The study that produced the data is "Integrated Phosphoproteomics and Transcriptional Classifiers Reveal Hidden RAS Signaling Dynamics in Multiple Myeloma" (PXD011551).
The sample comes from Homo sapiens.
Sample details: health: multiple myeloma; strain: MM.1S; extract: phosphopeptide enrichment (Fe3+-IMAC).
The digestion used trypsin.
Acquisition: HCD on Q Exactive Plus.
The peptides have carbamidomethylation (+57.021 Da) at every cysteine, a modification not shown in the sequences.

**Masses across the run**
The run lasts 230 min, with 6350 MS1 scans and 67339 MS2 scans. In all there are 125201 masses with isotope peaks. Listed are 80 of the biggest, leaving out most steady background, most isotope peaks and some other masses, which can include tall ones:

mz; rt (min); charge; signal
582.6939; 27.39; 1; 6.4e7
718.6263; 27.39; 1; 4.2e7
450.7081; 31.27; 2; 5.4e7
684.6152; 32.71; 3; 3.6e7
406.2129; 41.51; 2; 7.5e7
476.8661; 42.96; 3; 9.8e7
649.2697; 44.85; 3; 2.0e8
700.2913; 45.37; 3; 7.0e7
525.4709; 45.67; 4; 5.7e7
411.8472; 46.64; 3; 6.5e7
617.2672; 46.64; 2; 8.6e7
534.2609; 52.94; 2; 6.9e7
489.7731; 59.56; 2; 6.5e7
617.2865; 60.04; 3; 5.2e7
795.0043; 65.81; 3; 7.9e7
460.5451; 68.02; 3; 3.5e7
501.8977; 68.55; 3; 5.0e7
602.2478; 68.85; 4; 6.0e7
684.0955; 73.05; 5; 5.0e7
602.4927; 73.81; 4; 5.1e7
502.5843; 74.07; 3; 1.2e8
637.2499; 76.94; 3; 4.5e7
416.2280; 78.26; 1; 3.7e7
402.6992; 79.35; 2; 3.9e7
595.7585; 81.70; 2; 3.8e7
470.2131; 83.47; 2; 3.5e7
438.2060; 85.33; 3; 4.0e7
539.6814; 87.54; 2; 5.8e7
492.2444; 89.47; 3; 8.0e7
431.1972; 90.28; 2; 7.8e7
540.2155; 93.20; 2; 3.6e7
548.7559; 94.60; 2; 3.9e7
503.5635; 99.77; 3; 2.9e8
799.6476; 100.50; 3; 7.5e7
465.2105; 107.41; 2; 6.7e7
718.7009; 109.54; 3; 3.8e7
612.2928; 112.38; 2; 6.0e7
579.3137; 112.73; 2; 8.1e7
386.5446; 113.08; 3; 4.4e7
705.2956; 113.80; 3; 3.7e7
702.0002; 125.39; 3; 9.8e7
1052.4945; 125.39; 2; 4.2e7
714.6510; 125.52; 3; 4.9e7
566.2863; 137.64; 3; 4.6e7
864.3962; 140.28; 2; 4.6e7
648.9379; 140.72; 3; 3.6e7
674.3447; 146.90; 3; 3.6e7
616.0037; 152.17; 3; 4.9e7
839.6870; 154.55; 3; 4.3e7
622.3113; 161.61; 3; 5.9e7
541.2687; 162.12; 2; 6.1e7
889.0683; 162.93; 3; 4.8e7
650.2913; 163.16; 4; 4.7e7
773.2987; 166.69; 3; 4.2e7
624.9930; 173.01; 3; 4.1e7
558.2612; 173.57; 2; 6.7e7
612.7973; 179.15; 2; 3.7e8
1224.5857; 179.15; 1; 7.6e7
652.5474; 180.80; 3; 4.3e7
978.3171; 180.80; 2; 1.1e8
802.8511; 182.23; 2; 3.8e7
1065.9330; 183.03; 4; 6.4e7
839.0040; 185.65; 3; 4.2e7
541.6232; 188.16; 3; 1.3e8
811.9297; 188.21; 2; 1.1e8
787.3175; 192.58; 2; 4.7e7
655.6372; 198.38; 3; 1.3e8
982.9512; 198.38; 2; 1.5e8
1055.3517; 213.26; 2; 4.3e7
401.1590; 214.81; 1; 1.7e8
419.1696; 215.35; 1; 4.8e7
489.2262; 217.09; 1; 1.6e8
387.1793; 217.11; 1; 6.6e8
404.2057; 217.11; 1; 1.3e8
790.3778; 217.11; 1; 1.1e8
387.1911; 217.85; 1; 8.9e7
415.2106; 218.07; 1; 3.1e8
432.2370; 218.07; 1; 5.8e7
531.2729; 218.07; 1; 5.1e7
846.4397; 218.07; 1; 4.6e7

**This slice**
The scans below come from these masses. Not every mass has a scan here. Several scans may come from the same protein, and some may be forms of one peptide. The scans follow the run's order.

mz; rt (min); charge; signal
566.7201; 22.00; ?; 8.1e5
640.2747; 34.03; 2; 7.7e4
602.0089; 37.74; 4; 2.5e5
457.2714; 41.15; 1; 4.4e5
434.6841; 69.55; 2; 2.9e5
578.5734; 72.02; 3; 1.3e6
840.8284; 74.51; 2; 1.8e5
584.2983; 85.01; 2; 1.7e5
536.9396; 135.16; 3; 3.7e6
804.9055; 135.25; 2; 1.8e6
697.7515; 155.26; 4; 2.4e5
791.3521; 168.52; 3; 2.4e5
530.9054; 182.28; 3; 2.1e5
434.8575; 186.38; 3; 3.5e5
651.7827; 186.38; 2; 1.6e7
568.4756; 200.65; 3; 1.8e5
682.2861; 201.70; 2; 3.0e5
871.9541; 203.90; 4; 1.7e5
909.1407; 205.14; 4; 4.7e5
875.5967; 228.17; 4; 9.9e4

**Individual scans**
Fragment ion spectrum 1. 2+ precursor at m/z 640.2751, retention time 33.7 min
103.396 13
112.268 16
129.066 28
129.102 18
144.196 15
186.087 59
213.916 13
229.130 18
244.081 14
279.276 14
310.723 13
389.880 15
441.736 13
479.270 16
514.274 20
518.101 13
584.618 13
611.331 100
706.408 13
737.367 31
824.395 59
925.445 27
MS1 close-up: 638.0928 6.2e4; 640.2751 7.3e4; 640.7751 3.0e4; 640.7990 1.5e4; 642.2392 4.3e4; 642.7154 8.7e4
Fragment annotation: 514.274 = y5, 611.331 = y6, 129.066 = b2, 186.087 = b3, 737.367 = y8-98, 824.395 = y9-98, 925.445 = y10-98, 479.270 = int. PPAGR
Putative peptide: GAGATSGS[+79.9663]PPAGRN - probable
From: Methylated-DNA--protein-cysteine methyltransferase (MGMT, P16455)

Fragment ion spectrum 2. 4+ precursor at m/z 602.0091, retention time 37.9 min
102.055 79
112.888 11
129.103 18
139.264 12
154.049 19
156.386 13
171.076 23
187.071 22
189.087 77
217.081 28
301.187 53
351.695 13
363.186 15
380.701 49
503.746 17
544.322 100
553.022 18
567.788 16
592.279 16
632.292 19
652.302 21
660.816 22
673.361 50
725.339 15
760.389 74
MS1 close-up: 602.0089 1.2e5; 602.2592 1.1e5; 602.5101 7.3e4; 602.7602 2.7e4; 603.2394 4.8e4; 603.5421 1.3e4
Fragment annotation: 301.187 = y3, 544.322 = y5, 673.361 = y6, 760.389 = y7, 380.701 = y7(2+), 632.292 = y12(2+), 217.081 = b2, 129.103 = y1-18, 189.087 = a2, 187.071 = int. EG, 102.055 = imm E
Putative peptide: SES[+79.9663]HRKS[+79.9663]LGSTEGESESRPGK - possible; SESHRKS[+79.9663]LGS[+79.9663]TEGESESRPGK - unlikely; SESHRKS[+79.9663]LGST[+79.9663]EGESESRPGK - unlikely; SESHRKSLGS[+79.9663]T[+79.9663]EGESESRPGK - unlikely
From: Regulator of G-protein signaling 14 (RGS14, O43566), if the peptide is right

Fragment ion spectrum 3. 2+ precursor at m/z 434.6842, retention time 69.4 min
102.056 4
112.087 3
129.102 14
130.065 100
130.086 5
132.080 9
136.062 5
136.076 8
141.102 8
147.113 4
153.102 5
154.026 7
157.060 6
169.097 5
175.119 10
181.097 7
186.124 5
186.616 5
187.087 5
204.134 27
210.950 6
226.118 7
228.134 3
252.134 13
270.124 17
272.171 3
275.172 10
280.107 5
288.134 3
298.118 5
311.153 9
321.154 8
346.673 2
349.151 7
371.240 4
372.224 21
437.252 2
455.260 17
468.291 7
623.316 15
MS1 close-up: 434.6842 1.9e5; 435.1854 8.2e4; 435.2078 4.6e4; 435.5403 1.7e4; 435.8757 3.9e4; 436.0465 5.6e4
Fragment annotation: 147.113 = y1, 204.134 = y2, 275.172 = y3, 372.224 = y4, 186.616 = y4(2+), 129.102 = y1-18, 130.086 = y1-17, 186.124 = y2-18, 455.260 = y5-98, 228.134 = y5-98(2+), 298.118 = b2-18, 102.056 = a1, 288.134 = a2, 226.118 = int. PAG
Putative peptide: EWT[+79.9663]PAGK - confident
From: AP-3 complex subunit beta-1 (AP3B1, O00203)

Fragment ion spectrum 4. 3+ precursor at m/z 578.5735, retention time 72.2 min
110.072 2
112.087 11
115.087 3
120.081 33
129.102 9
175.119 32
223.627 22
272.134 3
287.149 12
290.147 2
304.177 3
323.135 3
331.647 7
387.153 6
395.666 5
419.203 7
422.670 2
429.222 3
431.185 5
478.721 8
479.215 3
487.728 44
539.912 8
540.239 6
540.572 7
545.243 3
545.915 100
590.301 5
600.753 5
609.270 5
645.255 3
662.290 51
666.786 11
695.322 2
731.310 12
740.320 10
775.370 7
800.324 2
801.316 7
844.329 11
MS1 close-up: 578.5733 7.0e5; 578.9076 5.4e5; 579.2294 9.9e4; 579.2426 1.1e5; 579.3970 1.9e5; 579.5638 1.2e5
Fragment annotation: 175.119 = y1, 290.147 = y2, 223.627 = y3(2+), 304.177 = b2, 419.203 = b3, 662.290 = b5, 331.647 = b5(2+), 775.370 = b6, 272.134 = y2-18, 429.222 = y3-17, 395.666 = y6-98(2+), 431.185 = y7-98(2+), 487.728 = y8-98(2+), 545.243 = y9-98(2+), 609.270 = y10-98(2+), 666.786 = y11-98(2+), 287.149 = b2-17, 645.255 = b5-17, 323.135 = b5-17(2+), 731.310 = b12-98(2+), 545.915 = precursor-98(3+), 112.087 = imm R-17, 120.081 = imm F
Putative peptide: FRDQDLAS[+79.9663]CDRDR - confident
From: Putative RNA-binding protein Luc7-like 2 (LUC7L2, Q9Y383)

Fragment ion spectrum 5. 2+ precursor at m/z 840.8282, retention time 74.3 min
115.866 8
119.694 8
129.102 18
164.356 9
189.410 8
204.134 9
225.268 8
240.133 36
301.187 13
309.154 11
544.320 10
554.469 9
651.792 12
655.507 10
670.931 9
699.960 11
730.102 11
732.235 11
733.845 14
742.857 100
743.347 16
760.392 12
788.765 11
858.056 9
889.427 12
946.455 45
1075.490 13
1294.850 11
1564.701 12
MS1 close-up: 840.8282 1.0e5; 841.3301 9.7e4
Fragment annotation: 204.134 = y2, 301.187 = y3, 544.320 = y5, 760.392 = y7, 889.427 = y8, 946.455 = y9, 1075.490 = y10, 129.102 = y1-18, 651.792 = y13-98(2+), 240.133 = b3-98
Putative peptide: S[+79.9663]LGS[+79.9663]TEGESESRPGK - likely; S[+79.9663]LGST[+79.9663]EGESESRPGK - unlikely
From: Regulator of G-protein signaling 14 (RGS14, O43566)

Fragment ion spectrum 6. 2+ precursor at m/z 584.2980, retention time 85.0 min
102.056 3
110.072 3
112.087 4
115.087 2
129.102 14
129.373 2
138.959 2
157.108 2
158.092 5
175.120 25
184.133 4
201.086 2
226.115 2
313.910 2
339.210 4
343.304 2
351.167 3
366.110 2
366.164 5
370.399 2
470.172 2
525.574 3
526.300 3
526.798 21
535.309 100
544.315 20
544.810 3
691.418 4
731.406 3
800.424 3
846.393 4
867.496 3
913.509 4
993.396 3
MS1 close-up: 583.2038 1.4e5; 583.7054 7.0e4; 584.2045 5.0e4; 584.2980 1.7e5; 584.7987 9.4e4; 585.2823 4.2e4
Fragment annotation: -
Putative peptide: none found

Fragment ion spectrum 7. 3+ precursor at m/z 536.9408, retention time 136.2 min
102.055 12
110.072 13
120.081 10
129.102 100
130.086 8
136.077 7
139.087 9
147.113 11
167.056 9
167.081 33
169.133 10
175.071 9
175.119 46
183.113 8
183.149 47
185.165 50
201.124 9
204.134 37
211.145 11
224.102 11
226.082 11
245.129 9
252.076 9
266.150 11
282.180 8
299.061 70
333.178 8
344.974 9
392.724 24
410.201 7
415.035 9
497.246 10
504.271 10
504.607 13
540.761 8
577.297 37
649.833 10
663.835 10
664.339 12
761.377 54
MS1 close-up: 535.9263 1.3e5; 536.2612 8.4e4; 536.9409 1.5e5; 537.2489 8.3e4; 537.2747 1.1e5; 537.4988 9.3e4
Fragment annotation: 147.113 = y1, 204.134 = y2, 333.178 = y3, 577.297 = y5, 761.377 = y7, 129.102 = y1-18, 130.086 = y1-17, 649.833 = y13-98(2+), 282.180 = b3-98, 185.165 = a2, 102.055 = imm E, 120.081 = imm F
Putative peptide: VLS[+79.9663]PTAAKPSPFEGK - probable
From: Serine/threonine-protein phosphatase 1 regulatory subunit 10 (PPP1R10, Q96QC0)

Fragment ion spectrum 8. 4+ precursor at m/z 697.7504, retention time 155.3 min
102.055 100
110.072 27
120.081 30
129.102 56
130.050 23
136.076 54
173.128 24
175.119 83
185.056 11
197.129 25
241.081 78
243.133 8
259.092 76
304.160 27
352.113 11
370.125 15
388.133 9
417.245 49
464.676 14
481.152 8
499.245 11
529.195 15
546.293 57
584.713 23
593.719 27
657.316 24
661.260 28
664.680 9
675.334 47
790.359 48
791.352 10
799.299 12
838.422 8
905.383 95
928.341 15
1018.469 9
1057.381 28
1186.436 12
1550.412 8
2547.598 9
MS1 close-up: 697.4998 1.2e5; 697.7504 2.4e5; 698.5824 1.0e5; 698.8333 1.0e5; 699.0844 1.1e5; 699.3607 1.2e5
Fragment annotation: 175.119 = y1, 1057.381 = y8, 529.195 = y8(2+), 259.092 = b2, 388.133 = b3, 241.081 = b2-18, 370.125 = b3-18, 102.055 = a1
Putative peptide: EEEEEEEGS[+79.9663]IMNGSTAEDEEQT[+79.9663]R - unlikely; EEEEEEEGSIMNGS[+79.9663]TAEDEEQT[+79.9663]R - unlikely; EEEEEEEGSIMNGST[+79.9663]AEDEEQT[+79.9663]R - unlikely
From: Nexilin (NEXN, Q0ZGT2), if the peptide is right

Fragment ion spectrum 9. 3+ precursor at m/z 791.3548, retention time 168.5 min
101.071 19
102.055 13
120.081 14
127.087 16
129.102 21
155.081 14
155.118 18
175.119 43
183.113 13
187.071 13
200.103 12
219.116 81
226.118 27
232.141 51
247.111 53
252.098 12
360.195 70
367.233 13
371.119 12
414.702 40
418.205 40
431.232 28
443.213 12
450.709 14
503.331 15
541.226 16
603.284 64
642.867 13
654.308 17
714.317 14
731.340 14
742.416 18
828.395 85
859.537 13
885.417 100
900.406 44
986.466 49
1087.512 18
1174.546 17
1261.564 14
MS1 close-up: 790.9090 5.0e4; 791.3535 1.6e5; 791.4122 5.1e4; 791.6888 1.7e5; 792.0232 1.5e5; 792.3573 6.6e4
Fragment annotation: 175.119 = y1, 232.141 = y2, 418.205 = y4, 603.284 = y6, 731.340 = y7, 828.395 = y8, 414.702 = y8(2+), 885.417 = y9, 443.213 = y9(2+), 986.466 = y10, 1087.512 = y11, 1174.546 = y12, 247.111 = b2, 360.195 = b3, 431.232 = b4, 714.317 = y7-17, 183.113 = b2-64, 367.233 = b4-64, 900.406 = b9-98, 219.116 = a2, 127.087 = int. GP-28, 155.081 = int. GP, 187.071 = int. GE, 226.118 = int. PQ, 101.071 = imm Q, 102.055 = imm E
Putative peptide: M[+15.9949]VLAVS[+79.9663]DGELSSTTGPQGQGEGR - confident
From: Regulator of G-protein signaling 14 (RGS14, O43566)

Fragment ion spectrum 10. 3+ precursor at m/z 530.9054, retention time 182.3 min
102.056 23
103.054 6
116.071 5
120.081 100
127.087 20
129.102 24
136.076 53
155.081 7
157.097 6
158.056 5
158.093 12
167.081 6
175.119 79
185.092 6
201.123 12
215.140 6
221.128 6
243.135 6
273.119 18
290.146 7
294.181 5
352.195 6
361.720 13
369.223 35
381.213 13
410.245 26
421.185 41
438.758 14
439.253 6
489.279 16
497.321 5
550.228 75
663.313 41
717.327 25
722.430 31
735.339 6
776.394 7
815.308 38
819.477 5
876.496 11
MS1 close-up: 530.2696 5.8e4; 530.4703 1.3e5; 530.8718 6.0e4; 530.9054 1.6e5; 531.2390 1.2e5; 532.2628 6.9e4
Fragment annotation: 175.119 = y1, 290.146 = y2, 421.185 = y3, 550.228 = y4, 663.313 = y5, 776.394 = y6, 815.308 = b7, 158.093 = y1-17, 273.119 = y2-17, 717.327 = b7-98, 215.140 = int. LE-28, 243.135 = int. LE, 102.056 = imm E, 120.081 = imm F
Putative peptide: ARS[+79.9663]GTFDLLEMDR - likely; ARSGT[+79.9663]FDLLEMDR - unlikely
From: 4'-phosphopantetheine phosphatase (PANK4, Q9NVE7)

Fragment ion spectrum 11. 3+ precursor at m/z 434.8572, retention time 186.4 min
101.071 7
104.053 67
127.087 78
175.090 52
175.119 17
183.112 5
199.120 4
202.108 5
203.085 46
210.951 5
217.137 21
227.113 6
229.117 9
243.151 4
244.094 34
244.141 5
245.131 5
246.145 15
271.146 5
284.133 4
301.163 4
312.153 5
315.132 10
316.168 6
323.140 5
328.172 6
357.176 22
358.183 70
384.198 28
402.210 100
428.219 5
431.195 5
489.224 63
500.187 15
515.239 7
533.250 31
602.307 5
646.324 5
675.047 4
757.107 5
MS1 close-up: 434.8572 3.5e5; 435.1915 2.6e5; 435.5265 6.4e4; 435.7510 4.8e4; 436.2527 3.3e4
Fragment annotation: 175.119 = y1, 500.187 = y4, 203.085 = b2, 316.168 = b3, 431.195 = b4, 244.141 = y2-98, 402.210 = y4-98, 533.250 = y5-98, 175.090 = a2, 217.137 = int. ML-28, 229.117 = int. LD, 244.094 = int. DQ, 245.131 = int. ML, 357.176 = int. LDQ, 101.071 = imm Q, 104.053 = imm M
Putative peptide: AMLDQLMGTS[+79.9663]R - probable; AMLDQLMGT[+79.9663]SR - unlikely
From: Putative RNA-binding protein Luc7-like 2 (LUC7L2, Q9Y383)

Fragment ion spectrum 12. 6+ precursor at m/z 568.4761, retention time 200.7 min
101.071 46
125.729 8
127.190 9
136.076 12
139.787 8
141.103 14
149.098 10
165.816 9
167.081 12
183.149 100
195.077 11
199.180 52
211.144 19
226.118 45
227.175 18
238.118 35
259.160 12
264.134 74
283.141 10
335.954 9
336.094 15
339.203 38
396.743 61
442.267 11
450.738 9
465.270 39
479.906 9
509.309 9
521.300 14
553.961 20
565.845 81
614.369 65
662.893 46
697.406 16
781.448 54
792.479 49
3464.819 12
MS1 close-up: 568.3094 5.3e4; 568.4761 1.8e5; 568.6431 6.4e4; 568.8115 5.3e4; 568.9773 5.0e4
Fragment annotation: 792.479 = y7, 396.743 = y7(2+), 565.845 = y10(2+), 614.369 = y11(2+), 662.893 = y12(2+), 442.267 = y12(3+), 553.961 = y15(3+), 227.175 = b2, 697.406 = y13-98(2+), 781.448 = y15-98(2+), 199.180 = a2, 183.149 = int. PL-28, 211.144 = int. PL, 226.118 = int. PQ, 283.141 = int. GPQ, 336.094 = int. PAS[+79.9663], 339.203 = int. PLQ, 101.071 = imm Q
Putative peptide: ILEGPQQSLSGSPLQPIPAS[+79.9663]PPPQIPPGLRPR at M+1 - possible
From: DNA-directed RNA polymerase I subunit RPA34 (POLR1G, O15446), if the peptide is right

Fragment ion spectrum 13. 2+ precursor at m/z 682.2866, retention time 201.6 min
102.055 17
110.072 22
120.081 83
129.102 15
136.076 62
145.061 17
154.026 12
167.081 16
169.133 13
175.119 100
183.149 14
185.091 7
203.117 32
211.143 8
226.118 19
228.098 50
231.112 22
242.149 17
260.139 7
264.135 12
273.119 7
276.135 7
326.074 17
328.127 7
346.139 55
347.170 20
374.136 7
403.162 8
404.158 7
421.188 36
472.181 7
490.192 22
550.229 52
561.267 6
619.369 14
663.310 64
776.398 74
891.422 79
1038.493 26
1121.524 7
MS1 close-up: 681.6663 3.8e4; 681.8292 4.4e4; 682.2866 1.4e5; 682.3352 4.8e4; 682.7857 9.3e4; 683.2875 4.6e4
Fragment annotation: 175.119 = y1, 421.188 = y3, 550.229 = y4, 663.310 = y5, 776.398 = y6, 891.422 = y7, 1038.493 = y8, 145.061 = b2, 326.074 = b3, 273.119 = y2-17, 404.158 = y3-17, 1121.524 = y9-98, 561.267 = y9-98(2+), 228.098 = b3-98, 490.192 = b5-98, 102.055 = imm E, 120.081 = imm F
Putative peptide: SGT[+79.9663]FDLLEMDR - confident
From: 4'-phosphopantetheine phosphatase (PANK4, Q9NVE7)

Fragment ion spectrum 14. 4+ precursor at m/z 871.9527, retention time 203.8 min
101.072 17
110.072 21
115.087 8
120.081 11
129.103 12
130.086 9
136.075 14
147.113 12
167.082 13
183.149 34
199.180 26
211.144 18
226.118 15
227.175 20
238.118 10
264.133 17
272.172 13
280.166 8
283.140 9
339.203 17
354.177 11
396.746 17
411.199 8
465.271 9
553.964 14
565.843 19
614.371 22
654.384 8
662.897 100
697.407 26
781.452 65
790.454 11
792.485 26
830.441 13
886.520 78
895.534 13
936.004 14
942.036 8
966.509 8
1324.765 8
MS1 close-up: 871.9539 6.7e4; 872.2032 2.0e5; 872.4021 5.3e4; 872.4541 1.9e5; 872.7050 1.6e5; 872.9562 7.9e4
Fragment annotation: 272.172 = y2, 792.485 = y7, 396.746 = y7(2+), 565.843 = y10(2+), 614.371 = y11(2+), 662.897 = y12(2+), 830.441 = y15(2+), 553.964 = y15(3+), 227.175 = b2, 654.384 = y12-17(2+), 697.407 = y13-98(2+), 781.452 = y15-98(2+), 886.520 = y17-98(2+), 199.180 = a2, 183.149 = int. PL-28, 211.144 = int. PL, 226.118 = int. PQ, 283.140 = int. GPQ, 339.203 = int. PLQ, 354.177 = int. PQQ, 411.199 = int. GPQQ, 101.072 = imm Q
Putative peptide: ILEGPQQSLSGS[+79.9663]PLQPIPAS[+79.9663]PPPQIPPGLRPR - possible; ILEGPQQS[+79.9663]LSGSPLQPIPAS[+79.9663]PPPQIPPGLRPR - unlikely; ILEGPQQSLS[+79.9663]GSPLQPIPAS[+79.9663]PPPQIPPGLRPR - unlikely
From: DNA-directed RNA polymerase I subunit RPA34 (POLR1G, O15446)

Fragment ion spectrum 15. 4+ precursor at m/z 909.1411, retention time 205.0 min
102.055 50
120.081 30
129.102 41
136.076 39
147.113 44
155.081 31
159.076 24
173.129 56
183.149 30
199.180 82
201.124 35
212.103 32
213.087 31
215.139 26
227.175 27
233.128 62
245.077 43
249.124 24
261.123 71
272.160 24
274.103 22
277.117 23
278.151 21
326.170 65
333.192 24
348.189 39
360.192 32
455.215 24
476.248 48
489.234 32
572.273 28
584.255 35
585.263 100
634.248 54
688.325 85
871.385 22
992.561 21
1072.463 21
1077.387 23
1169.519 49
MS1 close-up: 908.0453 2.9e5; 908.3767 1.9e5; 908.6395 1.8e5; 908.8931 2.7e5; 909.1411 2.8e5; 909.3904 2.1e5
Fragment annotation: 147.113 = y1, 348.189 = y4, 476.248 = y6, 688.325 = y8, 634.248 = y15(2+), 227.175 = b2, 129.102 = y1-18, 871.385 = y11-98, 1072.463 = y14-98, 1169.519 = y15-98, 585.263 = y15-98(2+), 199.180 = a2, 212.103 = int. PGG, 326.170 = int. PLD, 360.192 = int. PYV, 455.215 = int. PLDE, 489.234 = int. PYVE, 584.255 = int. PLDEE, 102.055 = imm E, 136.076 = imm Y
Putative peptide: LIPLDEECSMDETPYVETLEPGGSGGS[+79.9663]PDGAGGSK at M+2 - possible
From: Serine/threonine-protein phosphatase 1 regulatory subunit 10 (PPP1R10, Q96QC0), if the peptide is right

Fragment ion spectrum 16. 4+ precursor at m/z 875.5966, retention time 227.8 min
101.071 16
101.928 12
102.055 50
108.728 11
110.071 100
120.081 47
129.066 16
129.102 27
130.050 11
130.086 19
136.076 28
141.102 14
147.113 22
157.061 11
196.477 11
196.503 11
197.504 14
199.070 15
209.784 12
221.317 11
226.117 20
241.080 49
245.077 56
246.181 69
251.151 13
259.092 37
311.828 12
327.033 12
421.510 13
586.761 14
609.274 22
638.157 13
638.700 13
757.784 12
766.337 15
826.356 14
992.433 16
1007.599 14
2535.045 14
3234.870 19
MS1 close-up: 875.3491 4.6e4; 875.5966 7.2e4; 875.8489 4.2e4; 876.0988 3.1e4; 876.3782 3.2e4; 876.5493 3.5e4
Fragment annotation: 147.113 = y1, 259.092 = b2, 129.102 = y1-18, 130.086 = y1-17, 241.080 = b2-18, 102.055 = a1, 226.117 = int. GAP, 101.071 = imm Q, 120.081 = imm F
Putative peptide: EEEEEEEGS[+79.9663]IM[+15.9949]N[+0.9840]GSTAEDEEQTRSGAPWFK at M+1 - possible
From: Nexilin (NEXN, Q0ZGT2), if the peptide is right

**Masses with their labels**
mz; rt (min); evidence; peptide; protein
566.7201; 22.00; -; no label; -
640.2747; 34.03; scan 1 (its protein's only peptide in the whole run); GAGATSGS[+79.9663]PPAGRN; MGMT (rests on one peptide)
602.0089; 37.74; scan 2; SES[+79.9663]HRKS[+79.9663]LGSTEGESESRPGK (only a guess); RGS14, if the peptide is right
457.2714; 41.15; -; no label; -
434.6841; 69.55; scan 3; EWT[+79.9663]PAGK; AP3B1
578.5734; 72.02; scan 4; FRDQDLAS[+79.9663]CDRDR; LUC7L2
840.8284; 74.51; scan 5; S[+79.9663]LGS[+79.9663]TEGESESRPGK (site uncertain); RGS14
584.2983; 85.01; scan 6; no label; -
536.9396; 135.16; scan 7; VLS[+79.9663]PTAAKPSPFEGK; PPP1R10
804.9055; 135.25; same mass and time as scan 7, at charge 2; VLS[+79.9663]PTAAKPSPFEGK; PPP1R10
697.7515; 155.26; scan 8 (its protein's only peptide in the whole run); EEEEEEEGS[+79.9663]IMNGSTAEDEEQT[+79.9663]R (only a guess); NEXN, if the peptide is right (rests on one peptide)
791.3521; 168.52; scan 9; M[+15.9949]VLAVS[+79.9663]DGELSSTTGPQGQGEGR; RGS14
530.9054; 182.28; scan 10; ARS[+79.9663]GTFDLLEMDR (site uncertain); PANK4
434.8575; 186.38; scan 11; AMLDQLMGTS[+79.9663]R (site uncertain); LUC7L2
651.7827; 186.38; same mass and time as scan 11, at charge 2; AMLDQLMGTS[+79.9663]R (site uncertain); LUC7L2
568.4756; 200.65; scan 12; ILEGPQQSLSGSPLQPIPAS[+79.9663]PPPQIPPGLRPR at M+1 (uncertain); POLR1G, if the peptide is right
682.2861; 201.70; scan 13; SGT[+79.9663]FDLLEMDR; PANK4
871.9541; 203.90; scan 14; ILEGPQQSLSGS[+79.9663]PLQPIPAS[+79.9663]PPPQIPPGLRPR (site uncertain); POLR1G
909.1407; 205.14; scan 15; LIPLDEECSMDETPYVETLEPGGSGGS[+79.9663]PDGAGGSK at M+2 (uncertain); PPP1R10, if the peptide is right
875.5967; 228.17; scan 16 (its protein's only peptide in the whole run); EEEEEEEGS[+79.9663]IM[+15.9949]N[+0.9840]GSTAEDEEQTRSGAPWFK at M+1 (uncertain); NEXN, if the peptide is right (rests on one peptide)

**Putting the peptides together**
- Scans 4 and 11: 2 peptides of Putative RNA-binding protein Luc7-like 2 (LUC7L2, Q9Y383). These scans cover residues 9-19 and 340-352 of its 392 residues.
- Scans 5 and 9: 2 peptides of Regulator of G-protein signaling 14 (RGS14, O43566). These scans cover residues 15-37 and 288-302 of its 566 residues. Scan 2 may belong here too.
- Scans 10 and 13: 2 peptides of 4'-phosphopantetheine phosphatase (PANK4, Q9NVE7). These scans cover residues 402-414 of its 773 residues.